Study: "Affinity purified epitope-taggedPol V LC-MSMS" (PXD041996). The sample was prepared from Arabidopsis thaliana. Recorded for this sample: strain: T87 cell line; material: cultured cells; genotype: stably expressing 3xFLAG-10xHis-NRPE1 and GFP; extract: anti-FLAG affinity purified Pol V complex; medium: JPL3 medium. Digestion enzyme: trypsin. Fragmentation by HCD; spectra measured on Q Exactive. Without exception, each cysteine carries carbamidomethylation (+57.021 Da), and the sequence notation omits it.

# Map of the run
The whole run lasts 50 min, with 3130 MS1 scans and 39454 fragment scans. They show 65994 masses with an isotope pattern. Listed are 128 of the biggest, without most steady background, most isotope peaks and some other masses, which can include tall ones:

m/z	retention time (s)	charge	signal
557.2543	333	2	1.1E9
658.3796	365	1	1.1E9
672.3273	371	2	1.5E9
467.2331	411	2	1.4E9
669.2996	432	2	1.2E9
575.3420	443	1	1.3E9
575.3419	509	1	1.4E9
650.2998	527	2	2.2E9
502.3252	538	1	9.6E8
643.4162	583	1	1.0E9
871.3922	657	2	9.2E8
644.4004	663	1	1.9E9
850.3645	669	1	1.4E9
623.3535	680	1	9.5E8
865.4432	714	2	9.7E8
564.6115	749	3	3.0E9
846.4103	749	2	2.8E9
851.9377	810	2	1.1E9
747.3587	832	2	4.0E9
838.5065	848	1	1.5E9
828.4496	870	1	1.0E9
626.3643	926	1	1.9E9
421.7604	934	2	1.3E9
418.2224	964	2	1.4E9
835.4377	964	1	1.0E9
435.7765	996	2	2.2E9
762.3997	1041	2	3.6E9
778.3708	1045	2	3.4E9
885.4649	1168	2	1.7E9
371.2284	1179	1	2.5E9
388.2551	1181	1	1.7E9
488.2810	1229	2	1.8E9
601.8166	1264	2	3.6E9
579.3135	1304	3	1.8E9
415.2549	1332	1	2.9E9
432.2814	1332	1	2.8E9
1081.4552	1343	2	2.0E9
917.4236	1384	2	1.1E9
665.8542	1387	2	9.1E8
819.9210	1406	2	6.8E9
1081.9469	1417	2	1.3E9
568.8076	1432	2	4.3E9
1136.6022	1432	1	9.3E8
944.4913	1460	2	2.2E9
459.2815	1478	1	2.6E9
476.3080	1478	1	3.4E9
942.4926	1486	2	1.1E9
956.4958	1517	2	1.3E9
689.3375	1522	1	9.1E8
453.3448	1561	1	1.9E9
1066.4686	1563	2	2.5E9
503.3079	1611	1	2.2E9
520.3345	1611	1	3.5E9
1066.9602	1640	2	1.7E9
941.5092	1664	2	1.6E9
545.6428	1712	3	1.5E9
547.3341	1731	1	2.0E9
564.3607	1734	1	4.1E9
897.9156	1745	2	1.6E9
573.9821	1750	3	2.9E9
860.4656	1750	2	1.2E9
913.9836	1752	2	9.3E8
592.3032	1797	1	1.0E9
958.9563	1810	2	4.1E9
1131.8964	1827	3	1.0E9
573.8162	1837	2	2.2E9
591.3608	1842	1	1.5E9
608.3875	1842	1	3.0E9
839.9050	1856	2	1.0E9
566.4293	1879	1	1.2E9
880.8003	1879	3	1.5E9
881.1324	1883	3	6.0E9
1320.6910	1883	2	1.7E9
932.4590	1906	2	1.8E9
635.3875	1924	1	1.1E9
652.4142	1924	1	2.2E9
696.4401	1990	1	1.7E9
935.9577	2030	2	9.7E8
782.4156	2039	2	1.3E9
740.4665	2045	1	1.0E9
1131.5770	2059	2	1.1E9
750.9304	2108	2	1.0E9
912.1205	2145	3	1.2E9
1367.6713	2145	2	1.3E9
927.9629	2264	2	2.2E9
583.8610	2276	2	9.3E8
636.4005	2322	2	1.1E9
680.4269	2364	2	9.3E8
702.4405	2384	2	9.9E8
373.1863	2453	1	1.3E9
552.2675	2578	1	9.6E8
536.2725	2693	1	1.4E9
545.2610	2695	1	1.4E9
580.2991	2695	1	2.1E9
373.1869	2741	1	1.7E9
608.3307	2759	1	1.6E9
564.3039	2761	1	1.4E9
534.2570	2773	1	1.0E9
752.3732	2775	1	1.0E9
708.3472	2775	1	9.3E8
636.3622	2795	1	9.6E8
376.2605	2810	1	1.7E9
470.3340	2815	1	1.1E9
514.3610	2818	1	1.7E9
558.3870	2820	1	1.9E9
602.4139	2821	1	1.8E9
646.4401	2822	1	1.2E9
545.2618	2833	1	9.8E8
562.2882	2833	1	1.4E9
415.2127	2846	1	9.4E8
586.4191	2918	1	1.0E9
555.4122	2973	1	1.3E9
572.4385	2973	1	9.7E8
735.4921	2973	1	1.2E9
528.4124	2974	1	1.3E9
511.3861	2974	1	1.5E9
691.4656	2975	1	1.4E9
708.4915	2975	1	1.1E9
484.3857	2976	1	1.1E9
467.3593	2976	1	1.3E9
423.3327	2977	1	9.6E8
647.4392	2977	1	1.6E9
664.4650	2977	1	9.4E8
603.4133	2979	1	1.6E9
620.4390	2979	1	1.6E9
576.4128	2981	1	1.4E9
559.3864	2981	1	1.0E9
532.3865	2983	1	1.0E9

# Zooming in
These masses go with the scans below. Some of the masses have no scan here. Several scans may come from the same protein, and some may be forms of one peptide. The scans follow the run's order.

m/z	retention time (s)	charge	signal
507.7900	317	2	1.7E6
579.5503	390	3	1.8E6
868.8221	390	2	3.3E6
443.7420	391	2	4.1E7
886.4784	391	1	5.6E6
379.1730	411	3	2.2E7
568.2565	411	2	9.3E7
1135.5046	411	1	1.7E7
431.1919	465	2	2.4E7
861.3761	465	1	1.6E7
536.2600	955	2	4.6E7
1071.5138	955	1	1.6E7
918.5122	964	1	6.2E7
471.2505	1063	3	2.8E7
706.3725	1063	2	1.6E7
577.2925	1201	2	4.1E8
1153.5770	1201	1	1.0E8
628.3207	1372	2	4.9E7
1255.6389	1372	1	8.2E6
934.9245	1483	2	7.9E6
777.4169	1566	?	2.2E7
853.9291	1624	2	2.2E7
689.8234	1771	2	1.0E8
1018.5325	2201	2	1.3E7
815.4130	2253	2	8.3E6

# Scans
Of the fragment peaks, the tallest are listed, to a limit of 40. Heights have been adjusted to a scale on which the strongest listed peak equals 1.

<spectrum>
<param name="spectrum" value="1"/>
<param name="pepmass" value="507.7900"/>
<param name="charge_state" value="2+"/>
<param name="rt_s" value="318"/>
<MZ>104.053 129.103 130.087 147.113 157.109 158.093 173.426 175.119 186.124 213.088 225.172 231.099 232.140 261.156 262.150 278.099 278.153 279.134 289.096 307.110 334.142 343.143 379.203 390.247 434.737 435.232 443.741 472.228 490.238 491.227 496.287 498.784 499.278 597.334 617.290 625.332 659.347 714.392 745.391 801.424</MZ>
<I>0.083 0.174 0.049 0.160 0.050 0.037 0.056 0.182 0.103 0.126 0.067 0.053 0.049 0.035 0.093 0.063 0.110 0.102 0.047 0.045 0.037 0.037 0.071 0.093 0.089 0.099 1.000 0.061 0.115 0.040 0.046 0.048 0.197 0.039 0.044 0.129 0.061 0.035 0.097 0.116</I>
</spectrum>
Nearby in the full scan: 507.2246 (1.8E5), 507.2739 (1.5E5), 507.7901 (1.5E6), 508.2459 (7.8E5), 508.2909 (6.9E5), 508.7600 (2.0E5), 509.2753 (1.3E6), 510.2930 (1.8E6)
Fragment annotation: parent-NH3^2 at 499.28; y1-H2O at 129.10; y1 at 147.11; b5 at 625.33; y6 at 745.39; y3 at 390.25; b7^2 at 434.74; y1-NH3 at 130.09; parent-H2O^2 at 498.78; b4 at 496.29; a5 at 597.33
Hits: {"RIPEESRK": "very strong, 98%"}

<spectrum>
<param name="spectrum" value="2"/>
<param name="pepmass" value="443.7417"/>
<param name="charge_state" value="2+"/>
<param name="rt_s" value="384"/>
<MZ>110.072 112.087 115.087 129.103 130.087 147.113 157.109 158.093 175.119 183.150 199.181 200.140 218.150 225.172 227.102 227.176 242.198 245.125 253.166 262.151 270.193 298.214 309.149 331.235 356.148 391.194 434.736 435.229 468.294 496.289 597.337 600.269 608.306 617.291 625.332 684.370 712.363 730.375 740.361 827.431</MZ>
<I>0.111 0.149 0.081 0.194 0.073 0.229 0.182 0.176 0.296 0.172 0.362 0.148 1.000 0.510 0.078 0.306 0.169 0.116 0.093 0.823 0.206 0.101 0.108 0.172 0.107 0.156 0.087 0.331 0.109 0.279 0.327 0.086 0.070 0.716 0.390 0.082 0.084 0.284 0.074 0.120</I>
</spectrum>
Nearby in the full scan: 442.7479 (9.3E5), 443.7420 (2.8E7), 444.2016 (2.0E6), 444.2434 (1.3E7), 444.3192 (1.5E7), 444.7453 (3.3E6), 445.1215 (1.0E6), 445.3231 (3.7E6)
Compared with scan 1, this peptide measures about 128.10 Da lighter. The peaks in common include that scan's b4 and b5. Shifted by that mass: scan 1's y3 to 262.15 (y2 here), y6 to 617.29 (y5 here).
Fragment annotation: y2 at 262.15; y5 at 617.29; b5 at 625.33; parent-NH3^2 at 435.23; a5 at 597.34; y1 at 175.12; y6 at 730.38; b4 at 496.29; b2 at 270.19; y1-H2O at 157.11; y1-NH3 at 158.09; a2 at 242.20; y3 at 391.19; R-NH3 immonium at 112.09; y2-NH3 at 245.13; a4 at 468.29; y5^2 at 309.15; int. PEE at 356.15; b2-NH3 at 253.17; parent-H2O^2 at 434.74; y5-NH3 at 600.27; b6 at 712.36; a6 at 684.37; int. PE at 227.10; b5-NH3 at 608.31
Hits: {"RIPEESR": "very strong, 99%"}

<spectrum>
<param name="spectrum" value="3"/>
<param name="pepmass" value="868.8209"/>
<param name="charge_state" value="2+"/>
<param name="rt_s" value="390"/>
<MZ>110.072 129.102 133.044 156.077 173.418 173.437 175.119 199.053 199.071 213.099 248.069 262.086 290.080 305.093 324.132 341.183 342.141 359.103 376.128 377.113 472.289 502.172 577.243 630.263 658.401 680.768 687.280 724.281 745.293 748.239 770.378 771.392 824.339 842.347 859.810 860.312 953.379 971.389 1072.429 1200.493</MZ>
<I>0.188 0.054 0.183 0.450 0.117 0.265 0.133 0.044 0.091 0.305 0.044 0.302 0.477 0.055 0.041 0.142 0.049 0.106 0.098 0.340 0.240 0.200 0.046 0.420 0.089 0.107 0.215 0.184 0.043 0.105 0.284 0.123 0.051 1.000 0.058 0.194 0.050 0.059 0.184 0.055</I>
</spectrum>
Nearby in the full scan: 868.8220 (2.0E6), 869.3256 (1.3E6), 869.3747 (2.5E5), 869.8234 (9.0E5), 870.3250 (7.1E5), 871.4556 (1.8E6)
Fragment annotation: y7 at 842.35; b2 at 290.08; y1 at 156.08; y5 at 630.26; b3 at 377.11; y2 at 213.10; a2 at 262.09; int. PDKCEG at 687.28; y4 at 502.17; parent-NH3^2 at 860.31; H immonium at 110.07; y13^2 at 724.28; y9 at 1072.43; a1 at 133.04; int. PDK at 341.18; y12^2 at 680.77; b3-H2O at 359.10; b7-H2O at 748.24; int. SCGA at 376.13; y8 at 971.39; parent-H2O^2 at 859.81; int. SCG at 305.09; y11 at 1200.49; y7-H2O at 824.34; y8-H2O at 953.38; y3 at 342.14; int. SC at 248.07; y6 at 745.29; y3-H2O at 324.13
Hits: {"CESCGATEPDKCEGH": "very strong, 99%"}

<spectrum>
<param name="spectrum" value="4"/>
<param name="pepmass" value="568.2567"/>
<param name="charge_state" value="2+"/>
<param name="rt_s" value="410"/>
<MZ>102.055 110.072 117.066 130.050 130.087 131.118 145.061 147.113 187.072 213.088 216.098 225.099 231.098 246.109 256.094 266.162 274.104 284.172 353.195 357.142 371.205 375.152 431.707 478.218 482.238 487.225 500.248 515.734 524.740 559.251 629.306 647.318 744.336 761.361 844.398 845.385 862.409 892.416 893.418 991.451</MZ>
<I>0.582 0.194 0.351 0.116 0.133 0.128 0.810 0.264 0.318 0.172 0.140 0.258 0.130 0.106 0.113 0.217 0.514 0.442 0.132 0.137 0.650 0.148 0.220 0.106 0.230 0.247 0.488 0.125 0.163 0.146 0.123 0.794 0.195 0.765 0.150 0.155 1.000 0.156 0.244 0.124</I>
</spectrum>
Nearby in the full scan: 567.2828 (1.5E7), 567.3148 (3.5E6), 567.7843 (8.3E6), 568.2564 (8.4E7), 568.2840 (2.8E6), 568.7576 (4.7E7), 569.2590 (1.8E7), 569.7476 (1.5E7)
Fragment annotation: y7 at 862.41; b2 at 145.06; y5 at 647.32; y6 at 761.36; y3 at 371.21; E immonium at 102.06; b3 at 274.10; y4 at 500.25; y2 at 284.17; a2 at 117.07; int. GE at 187.07; y1 at 147.11; int. SH at 225.10; y8-H2O^2 at 487.23; y4-H2O at 482.24; y7^2 at 431.71; y2-H2O at 266.16; y6-NH3 at 744.34; H immonium at 110.07; int. ET-H2O at 213.09; y9^2 at 524.74; y7-NH3 at 845.39; y7-H2O at 844.40; b4 at 375.15; parent-H2O^2 at 559.25; int. TN at 216.10; b4-H2O at 357.14; y1-NH3 at 130.09; y3-H2O at 353.20; int. ET at 231.10; y9-H2O^2 at 515.73; y8 at 991.45; y5-H2O at 629.31; b3-H2O at 256.09; a3 at 246.11
Hits: {"SGETNFESHK": "very strong, 99%"}

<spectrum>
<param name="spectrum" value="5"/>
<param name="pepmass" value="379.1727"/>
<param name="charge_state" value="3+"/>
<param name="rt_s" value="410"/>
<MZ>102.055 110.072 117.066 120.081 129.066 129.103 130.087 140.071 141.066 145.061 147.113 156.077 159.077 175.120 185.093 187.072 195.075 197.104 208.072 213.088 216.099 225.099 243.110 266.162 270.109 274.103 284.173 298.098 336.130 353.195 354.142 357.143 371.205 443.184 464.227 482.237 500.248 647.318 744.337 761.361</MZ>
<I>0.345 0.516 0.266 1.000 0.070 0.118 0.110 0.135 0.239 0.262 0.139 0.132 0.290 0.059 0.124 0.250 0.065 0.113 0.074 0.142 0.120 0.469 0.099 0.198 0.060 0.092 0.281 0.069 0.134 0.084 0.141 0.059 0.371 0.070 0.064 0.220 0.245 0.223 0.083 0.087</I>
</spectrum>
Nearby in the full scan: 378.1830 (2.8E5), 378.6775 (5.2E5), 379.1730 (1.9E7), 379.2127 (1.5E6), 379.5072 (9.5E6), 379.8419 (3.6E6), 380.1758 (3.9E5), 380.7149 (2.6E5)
The same neutral mass as scan 4, at another charge and at about the same time. Shared peaks include that scan's b2, b3, y1, y2, y3, y4, y5 and y6.
Fragment annotation: F immonium at 120.08; H immonium at 110.07; int. SH at 225.10; y3 at 371.21; E immonium at 102.06; int. GE-CO at 159.08; y2 at 284.17; a2 at 117.07; b2 at 145.06; int. GE at 187.07; y4 at 500.25; y5 at 647.32; y4-H2O at 482.24; y2-H2O at 266.16; int. ESH at 354.14; y1 at 147.11; int. ESH-H2O at 336.13; int. TN at 216.10; y1-H2O at 129.10; int. SH-CO at 197.10; y1-NH3 at 130.09; b3 at 274.10; y6 at 761.36; y3-H2O at 353.20; y6-NH3 at 744.34; b4-H2O at 357.14
Hits: {"SGETNFESHK": "very strong, 99%"}

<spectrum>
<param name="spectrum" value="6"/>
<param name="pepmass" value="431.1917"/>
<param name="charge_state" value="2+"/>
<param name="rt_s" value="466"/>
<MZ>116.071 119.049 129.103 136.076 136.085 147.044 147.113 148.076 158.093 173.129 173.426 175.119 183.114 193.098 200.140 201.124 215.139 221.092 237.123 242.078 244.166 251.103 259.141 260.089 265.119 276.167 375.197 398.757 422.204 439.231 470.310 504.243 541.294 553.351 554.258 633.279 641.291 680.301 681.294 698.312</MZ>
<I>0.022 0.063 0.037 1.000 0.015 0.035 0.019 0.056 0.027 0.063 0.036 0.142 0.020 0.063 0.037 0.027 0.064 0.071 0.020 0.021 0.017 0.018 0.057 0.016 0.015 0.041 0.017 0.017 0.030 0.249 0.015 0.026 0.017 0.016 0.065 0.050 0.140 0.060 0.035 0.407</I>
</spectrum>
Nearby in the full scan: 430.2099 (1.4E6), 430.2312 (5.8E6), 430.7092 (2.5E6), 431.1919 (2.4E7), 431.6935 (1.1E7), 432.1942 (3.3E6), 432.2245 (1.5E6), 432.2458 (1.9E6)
Fragment annotation: Y immonium at 136.08; y6 at 698.31; y3 at 439.23; y1 at 175.12; y5 at 641.29; b2 at 221.09; y4 at 554.26; a2 at 193.10; y6-H2O at 680.30; y2-NH3 at 259.14; y2 at 276.17; y3-NH3 at 422.20; y1-NH3 at 158.09; int. GSD-H2O at 242.08; int. YT-CO at 237.12; int. GSD at 260.09; int. YT at 265.12
Hits: {"YGSDYTR": "very strong, 99%"}

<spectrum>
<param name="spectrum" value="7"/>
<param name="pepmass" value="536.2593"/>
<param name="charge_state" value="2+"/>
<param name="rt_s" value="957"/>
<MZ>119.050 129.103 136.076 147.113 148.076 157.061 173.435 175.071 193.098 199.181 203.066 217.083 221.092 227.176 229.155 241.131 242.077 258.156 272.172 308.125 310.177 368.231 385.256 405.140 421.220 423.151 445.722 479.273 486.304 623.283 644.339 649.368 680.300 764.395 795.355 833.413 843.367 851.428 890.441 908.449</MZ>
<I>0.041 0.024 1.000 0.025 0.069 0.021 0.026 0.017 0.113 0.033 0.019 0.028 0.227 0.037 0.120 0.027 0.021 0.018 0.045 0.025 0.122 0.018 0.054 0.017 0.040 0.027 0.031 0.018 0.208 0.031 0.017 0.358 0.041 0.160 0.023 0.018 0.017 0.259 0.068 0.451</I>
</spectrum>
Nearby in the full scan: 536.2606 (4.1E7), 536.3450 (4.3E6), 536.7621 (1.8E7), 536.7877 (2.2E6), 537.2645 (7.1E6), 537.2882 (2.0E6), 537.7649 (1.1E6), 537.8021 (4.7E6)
Relative to scan 6, the neutral mass is about 210.14 Da heavier. Shared peaks include scan 6's b2. Moved by the same mass: scan 6's y1 to 385.26 (y3 here), y2 to 486.30 (y4 here), y3 to 649.37 (y5 here), y4 to 764.40 (y6 here), y5 to 851.43 (y7 here).
Fragment annotation: Y immonium at 136.08; y8 at 908.45; y5 at 649.37; y7 at 851.43; b2 at 221.09; y4 at 486.30; y6 at 764.40; y2 at 229.16; a2 at 193.10; y8-H2O at 890.44; y3 at 385.26; int. YTR at 421.22; y8-H2O^2 at 445.72; b4 at 423.15; b3 at 308.13; int. SD at 203.07; y7-H2O at 833.41; y3-NH3 at 368.23; int. TR at 258.16; b4-H2O at 405.14; b7 at 843.37; int. SD-CO at 175.07
Hits: {"YGSDYTRPL": "very strong, 99%"}

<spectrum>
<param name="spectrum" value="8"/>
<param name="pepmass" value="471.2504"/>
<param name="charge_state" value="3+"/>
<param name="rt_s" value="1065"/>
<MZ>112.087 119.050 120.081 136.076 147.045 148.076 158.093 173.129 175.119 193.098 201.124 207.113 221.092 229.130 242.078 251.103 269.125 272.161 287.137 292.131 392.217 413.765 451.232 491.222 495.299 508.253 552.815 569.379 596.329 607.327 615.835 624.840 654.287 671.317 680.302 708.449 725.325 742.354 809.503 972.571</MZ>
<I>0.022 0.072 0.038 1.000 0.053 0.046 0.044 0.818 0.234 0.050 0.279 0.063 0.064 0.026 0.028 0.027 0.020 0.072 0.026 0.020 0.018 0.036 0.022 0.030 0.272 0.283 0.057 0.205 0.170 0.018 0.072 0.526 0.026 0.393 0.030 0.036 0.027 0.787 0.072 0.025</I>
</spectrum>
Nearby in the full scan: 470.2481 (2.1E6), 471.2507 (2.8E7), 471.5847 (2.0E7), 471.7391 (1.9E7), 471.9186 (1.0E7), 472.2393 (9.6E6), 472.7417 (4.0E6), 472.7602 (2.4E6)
Fragment annotation: Y immonium at 136.08; y11^2 at 624.84; y8^2 at 495.30; y1 at 175.12; y5 at 569.38; y10^2 at 596.33; y11-H2O^2 at 615.84; y7-NH3 at 809.50; b2 at 221.09; y9^2 at 552.82; a2 at 193.10; y1-NH3 at 158.09; y7^2 at 413.77; y6-NH3 at 708.45; y2-NH3 at 229.13; y8-NH3 at 972.57; R-NH3 immonium at 112.09
Hits: {"YGSDYTRPLLAR": "very strong, 99%"}

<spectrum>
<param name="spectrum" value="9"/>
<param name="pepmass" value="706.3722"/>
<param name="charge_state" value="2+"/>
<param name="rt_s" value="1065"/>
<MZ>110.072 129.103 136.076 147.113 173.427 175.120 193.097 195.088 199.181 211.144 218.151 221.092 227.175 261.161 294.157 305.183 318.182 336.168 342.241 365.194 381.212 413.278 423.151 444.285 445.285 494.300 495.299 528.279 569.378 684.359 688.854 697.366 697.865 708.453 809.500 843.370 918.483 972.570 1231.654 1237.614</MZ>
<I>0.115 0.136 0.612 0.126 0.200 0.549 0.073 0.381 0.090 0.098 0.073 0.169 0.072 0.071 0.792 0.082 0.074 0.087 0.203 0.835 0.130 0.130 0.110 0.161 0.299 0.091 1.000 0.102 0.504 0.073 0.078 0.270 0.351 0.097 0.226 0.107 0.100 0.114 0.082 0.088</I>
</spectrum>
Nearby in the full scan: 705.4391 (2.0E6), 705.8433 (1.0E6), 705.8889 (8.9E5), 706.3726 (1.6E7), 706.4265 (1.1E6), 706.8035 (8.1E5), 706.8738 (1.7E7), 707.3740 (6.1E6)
Same neutral mass as scan 8, in a different charge state and at about the same time. Shared peaks include that scan's b2, y1, y5 and y8^2.
Fragment annotation: y8^2 at 495.30; Y immonium at 136.08; y1 at 175.12; y5 at 569.38; parent-H2O^2 13C at 697.87; parent-H2O^2 at 697.37; y7-NH3 at 809.50; b2 at 221.09; y8-NH3 at 972.57; b4 at 423.15; b7 at 843.37; int. PL at 211.14; y6-NH3 at 708.45; int. LL-CO at 199.18; b11 at 1237.61; y11-NH3 at 1231.65; a2 at 193.10; int. LL at 227.18
Hits: {"YGSDYTRPLLAR": "strong, 90%"}

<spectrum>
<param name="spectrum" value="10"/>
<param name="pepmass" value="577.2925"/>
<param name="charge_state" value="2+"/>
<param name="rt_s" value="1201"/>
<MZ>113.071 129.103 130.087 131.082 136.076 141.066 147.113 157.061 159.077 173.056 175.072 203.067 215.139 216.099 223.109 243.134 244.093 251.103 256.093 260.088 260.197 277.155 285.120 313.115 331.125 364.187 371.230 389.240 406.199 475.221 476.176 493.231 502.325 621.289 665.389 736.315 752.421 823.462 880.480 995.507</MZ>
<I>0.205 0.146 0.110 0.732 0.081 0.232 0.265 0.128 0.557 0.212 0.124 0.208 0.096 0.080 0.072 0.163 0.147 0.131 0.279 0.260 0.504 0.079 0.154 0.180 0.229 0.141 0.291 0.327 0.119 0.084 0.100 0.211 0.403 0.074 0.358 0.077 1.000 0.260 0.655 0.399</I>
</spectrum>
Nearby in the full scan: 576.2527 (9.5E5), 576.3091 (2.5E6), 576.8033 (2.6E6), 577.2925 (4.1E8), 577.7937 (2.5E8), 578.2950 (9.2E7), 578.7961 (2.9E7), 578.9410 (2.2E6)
Fragment annotation: y6 at 752.42; a2 at 131.08; y8 at 880.48; b2 at 159.08; y2 at 260.20; y4 at 502.33; y9 at 995.51; y5 at 665.39; y3 at 389.24; y3-H2O at 371.23; b3-H2O at 256.09; y1 at 147.11; int. SDG at 260.09; y7 at 823.46; b2-H2O at 141.07; b4 at 331.13; int. DG at 173.06; int. SYLE at 493.23; int. SD at 203.07; b4-H2O at 313.12; int. LE at 243.13; int. DGA at 244.09; y1-H2O at 129.10; int. SYL at 364.19; int. SY at 251.10; int. SD-CO at 175.07; int. YLE at 406.20; y1-NH3 at 130.09; int. LE-CO at 215.14; Y immonium at 136.08; int. GAS at 216.10; int. YL at 277.16; int. SY-CO at 223.11
Hits: {"ASDGASYLELK": "very strong, 99%"}

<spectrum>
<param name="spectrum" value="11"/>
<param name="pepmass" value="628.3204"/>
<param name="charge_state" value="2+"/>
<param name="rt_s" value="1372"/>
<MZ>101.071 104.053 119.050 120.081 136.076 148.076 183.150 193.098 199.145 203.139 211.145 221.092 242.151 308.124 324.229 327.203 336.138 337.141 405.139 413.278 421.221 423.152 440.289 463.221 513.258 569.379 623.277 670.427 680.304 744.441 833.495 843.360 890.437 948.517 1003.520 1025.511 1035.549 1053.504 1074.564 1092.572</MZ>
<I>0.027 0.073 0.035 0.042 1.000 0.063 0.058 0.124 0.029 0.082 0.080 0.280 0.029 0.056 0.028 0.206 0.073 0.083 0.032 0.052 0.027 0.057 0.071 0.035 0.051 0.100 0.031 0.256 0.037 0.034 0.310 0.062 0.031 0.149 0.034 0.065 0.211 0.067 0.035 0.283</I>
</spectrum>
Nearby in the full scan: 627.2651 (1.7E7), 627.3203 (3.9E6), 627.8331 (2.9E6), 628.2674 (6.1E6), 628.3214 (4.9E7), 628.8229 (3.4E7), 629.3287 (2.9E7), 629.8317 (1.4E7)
Against scan 9, this peptide measures about 156.10 Da lighter. The peaks in common include that scan's b2, b4 and b7. Shifted by that mass: that scan's y5 to 413.28 (y4 here).
Fragment annotation: Y immonium at 136.08; y7 at 833.50; y10 at 1092.57; b2 at 221.09; y6 at 670.43; y9 at 1035.55; y6-NH3^2 at 327.20; y8 at 948.52; a2 at 193.10; y5 at 569.38; y2 at 203.14; int. PL at 211.15; b9 at 1053.50; a9 at 1025.51; b7 at 843.36; int. PL-CO at 183.15; b4 at 423.15; b3 at 308.12; y4 at 413.28; y10-H2O at 1074.56; b4-H2O at 405.14; int. PLL at 324.23; int. YTR at 421.22
Hits: {"YGSDYTRPLLA": "very strong, 99%"}

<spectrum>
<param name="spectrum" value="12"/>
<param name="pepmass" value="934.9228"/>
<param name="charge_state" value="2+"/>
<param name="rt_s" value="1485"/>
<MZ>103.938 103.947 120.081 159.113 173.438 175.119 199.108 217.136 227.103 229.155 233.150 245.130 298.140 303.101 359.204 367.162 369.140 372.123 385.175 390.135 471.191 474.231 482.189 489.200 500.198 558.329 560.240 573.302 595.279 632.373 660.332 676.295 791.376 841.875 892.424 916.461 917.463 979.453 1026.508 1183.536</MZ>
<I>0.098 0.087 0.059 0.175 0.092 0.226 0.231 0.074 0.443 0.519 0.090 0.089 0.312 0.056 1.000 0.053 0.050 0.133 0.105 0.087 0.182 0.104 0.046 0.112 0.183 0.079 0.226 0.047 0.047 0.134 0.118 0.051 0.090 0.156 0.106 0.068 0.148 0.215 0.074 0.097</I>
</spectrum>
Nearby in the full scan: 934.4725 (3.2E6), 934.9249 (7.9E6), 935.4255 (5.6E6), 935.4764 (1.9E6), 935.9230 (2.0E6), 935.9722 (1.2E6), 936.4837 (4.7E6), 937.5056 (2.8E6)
Fragment annotation: y3 at 359.20; int. PEA at 298.14; y1 at 175.12; y9 at 979.45; int. PEASD at 500.20; a2 at 159.11; y16^2 at 841.88; y6 at 660.33; y8 at 892.42; int. PEAS at 385.18; y4 at 474.23; y11 at 1183.54; y7 at 791.38; F immonium at 120.08; y5 at 573.30
Hits: {"SVPEASDGFSTMSVDPSR": "very strong, 99%"}

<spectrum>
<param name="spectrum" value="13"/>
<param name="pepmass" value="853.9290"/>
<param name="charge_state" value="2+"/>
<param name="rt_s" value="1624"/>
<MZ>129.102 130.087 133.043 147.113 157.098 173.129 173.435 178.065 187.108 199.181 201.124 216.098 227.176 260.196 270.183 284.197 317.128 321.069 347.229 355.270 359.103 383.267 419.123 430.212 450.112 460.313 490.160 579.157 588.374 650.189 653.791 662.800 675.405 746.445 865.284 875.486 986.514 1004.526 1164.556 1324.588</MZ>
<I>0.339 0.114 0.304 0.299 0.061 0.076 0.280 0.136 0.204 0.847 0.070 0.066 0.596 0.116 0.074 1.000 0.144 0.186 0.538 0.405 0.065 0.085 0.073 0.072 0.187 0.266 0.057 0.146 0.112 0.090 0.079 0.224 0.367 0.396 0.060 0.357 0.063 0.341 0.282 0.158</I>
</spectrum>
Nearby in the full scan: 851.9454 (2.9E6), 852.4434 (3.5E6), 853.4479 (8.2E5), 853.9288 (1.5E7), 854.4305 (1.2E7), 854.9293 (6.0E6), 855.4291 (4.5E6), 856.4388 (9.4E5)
Fragment annotation: b3 at 284.20; a2 at 199.18; b2 at 227.18; y3 at 347.23; a4 at 355.27; y7 at 746.45; y6 at 675.41; y8 at 875.49; y9 at 1004.53; y1-H2O at 129.10; C(cam) immonium at 133.04; y1 at 147.11; y10 at 1164.56; y4 at 460.31; y11^2 at 662.80; int. CCE at 450.11; int. CC at 321.07; y11 at 1324.59; int. CCEE at 579.16; int. GVC at 317.13; y2 at 260.20; y1-NH3 at 130.09; y5 at 588.37; b4 at 383.27; y11-H2O^2 at 653.79; int. IS-CO at 173.13; int. LGV at 270.18; int. CEE at 419.12; int. LGVC at 430.21; int. IS at 201.12; int. SQ at 216.10; y9-H2O at 986.51; int. GV at 157.10; int. CEEA at 490.16
Hits: {"LLGVCCEEASQISIK": "very strong, 99%"}

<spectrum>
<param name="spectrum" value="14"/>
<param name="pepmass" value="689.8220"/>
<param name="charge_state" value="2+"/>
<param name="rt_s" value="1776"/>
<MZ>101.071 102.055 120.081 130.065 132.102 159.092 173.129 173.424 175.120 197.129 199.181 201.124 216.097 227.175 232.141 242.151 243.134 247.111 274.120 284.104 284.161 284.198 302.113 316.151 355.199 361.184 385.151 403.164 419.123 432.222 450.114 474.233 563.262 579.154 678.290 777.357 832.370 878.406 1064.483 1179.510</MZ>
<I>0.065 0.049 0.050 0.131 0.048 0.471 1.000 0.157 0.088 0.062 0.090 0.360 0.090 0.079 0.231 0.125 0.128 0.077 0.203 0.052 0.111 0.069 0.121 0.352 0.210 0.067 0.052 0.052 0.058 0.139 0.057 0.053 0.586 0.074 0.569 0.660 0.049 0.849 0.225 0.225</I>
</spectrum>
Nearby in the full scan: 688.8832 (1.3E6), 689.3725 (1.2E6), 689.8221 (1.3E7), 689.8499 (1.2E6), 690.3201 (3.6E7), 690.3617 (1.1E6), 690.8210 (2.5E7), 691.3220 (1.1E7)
Relative to scan 13, the neutral mass is about 328.21 Da lighter. Shared peaks include scan 13's b2 and b3. Shifted by that mass: that scan's y4 to 132.10 (y1 here).
Fragment annotation: y2-NH3 at 243.13; y2-H2O at 242.15; a2 at 199.18; b2 at 227.18; b3 at 284.20; Q immonium at 101.07; E immonium at 102.06; b7 at 832.37; y1 at 132.10
Hits: {"LLGVCCEEASQI": "moderate, 80%", "another sequence or form": "very weak, 20%"}

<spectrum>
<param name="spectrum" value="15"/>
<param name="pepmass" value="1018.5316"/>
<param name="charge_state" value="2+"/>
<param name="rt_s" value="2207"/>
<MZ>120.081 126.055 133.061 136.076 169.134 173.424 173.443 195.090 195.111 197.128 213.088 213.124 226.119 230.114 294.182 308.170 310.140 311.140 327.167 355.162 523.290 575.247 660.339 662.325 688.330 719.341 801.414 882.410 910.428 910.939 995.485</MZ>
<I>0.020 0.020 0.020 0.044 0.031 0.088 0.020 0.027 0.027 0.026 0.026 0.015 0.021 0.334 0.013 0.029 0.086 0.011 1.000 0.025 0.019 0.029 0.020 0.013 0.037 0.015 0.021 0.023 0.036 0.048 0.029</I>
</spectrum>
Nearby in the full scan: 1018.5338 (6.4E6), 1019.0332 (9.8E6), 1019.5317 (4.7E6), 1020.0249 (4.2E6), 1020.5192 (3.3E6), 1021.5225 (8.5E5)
Fragment annotation: y3 at 327.17; y2 at 230.11; y3-NH3 at 310.14; Y immonium at 136.08; int. PQEGYI at 688.33; int. PV-CO at 169.13; b9 at 995.49; b3 at 308.17; int. PQEGY at 575.25; b2 at 195.09; int. PP at 195.11; y2-NH3 at 213.09; int. PV at 197.13; int. PQE at 355.16; b8 at 882.41; int. PQ at 226.12; y1 at 133.06; y5 at 523.29; b7 at 719.34; int. PVP at 294.18; b6 at 662.33
Hits: {"GHIPQEGYILEYLPVPPN": "very strong, 99%"}

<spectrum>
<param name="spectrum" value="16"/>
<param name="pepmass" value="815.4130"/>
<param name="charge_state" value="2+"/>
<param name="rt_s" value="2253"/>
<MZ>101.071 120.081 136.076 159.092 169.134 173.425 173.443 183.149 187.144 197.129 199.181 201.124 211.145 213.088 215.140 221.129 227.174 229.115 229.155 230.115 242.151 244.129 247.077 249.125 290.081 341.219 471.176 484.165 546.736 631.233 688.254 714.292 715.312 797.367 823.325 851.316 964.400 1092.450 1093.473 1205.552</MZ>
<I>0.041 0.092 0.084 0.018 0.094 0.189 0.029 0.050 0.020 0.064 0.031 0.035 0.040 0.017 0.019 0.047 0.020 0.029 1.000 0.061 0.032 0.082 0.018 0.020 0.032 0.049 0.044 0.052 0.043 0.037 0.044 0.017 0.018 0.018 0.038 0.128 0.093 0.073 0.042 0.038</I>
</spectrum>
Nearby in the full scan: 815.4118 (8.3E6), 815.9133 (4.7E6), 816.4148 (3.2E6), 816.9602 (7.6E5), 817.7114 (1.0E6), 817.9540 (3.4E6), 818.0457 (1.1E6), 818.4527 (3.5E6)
Fragment annotation: y2 at 229.16; b7 at 851.32; int. PV-CO at 169.13; b8 at 964.40; F immonium at 120.08; Y immonium at 136.08; b9 at 1092.45; int. PV at 197.13; b4 at 484.17; b6 at 688.25; b9^2 at 546.74; Q immonium at 101.07; y2-H2O at 211.15; a7 at 823.33; b10 at 1205.55; b5 at 631.23; b2 at 290.08; int. IQ at 242.15
Hits: {"CEGHFGYIQLPVPI": "very strong, 99%"}

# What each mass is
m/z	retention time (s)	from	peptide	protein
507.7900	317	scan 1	RIPEESRK	NRPE1
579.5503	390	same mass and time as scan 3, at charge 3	CESCGATEPDKCEGH	NRPE1
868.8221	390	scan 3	CESCGATEPDKCEGH	NRPE1
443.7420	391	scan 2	RIPEESR	NRPE1
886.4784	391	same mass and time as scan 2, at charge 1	RIPEESR	NRPE1
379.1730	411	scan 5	SGETNFESHK	NRPE1
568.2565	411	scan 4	SGETNFESHK	NRPE1
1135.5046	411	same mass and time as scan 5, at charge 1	SGETNFESHK	NRPE1
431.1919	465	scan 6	YGSDYTR	NRPE1
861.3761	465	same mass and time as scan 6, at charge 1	YGSDYTR	NRPE1
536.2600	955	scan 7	YGSDYTRPL	NRPE1
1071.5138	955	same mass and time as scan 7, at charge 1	YGSDYTRPL	NRPE1
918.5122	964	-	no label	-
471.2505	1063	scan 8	YGSDYTRPLLAR	NRPE1
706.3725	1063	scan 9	YGSDYTRPLLAR	NRPE1
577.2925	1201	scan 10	ASDGASYLELK	NRPE1
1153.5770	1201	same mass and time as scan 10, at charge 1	ASDGASYLELK	NRPE1
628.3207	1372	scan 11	YGSDYTRPLLA	NRPE1
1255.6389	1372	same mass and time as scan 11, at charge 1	YGSDYTRPLLA	NRPE1
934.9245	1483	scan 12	SVPEASDGFSTMSVDPSR	NRPE1
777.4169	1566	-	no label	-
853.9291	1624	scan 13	LLGVCCEEASQISIK	NRPE1
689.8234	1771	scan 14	LLGVCCEEASQI (uncertain)	NRPE1, if the peptide is right
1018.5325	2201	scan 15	GHIPQEGYILEYLPVPPN	NRPE1
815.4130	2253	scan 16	CEGHFGYIQLPVPI	NRPE1

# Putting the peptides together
- Scans 1, 2, 3, 4, 5, 6, 7, 8, 9, 10, 11, 12, 13, 15 and 16: 13 peptides of DNA-directed RNA polymerase V subunit 1 (NRPE1, Q5D869). These scans cover residues 57-81, 118-132, 135-145, 167-178, 186-193, 199-216, 219-236 and 254-263 of its 1976 residues. Scan 14 may belong here too.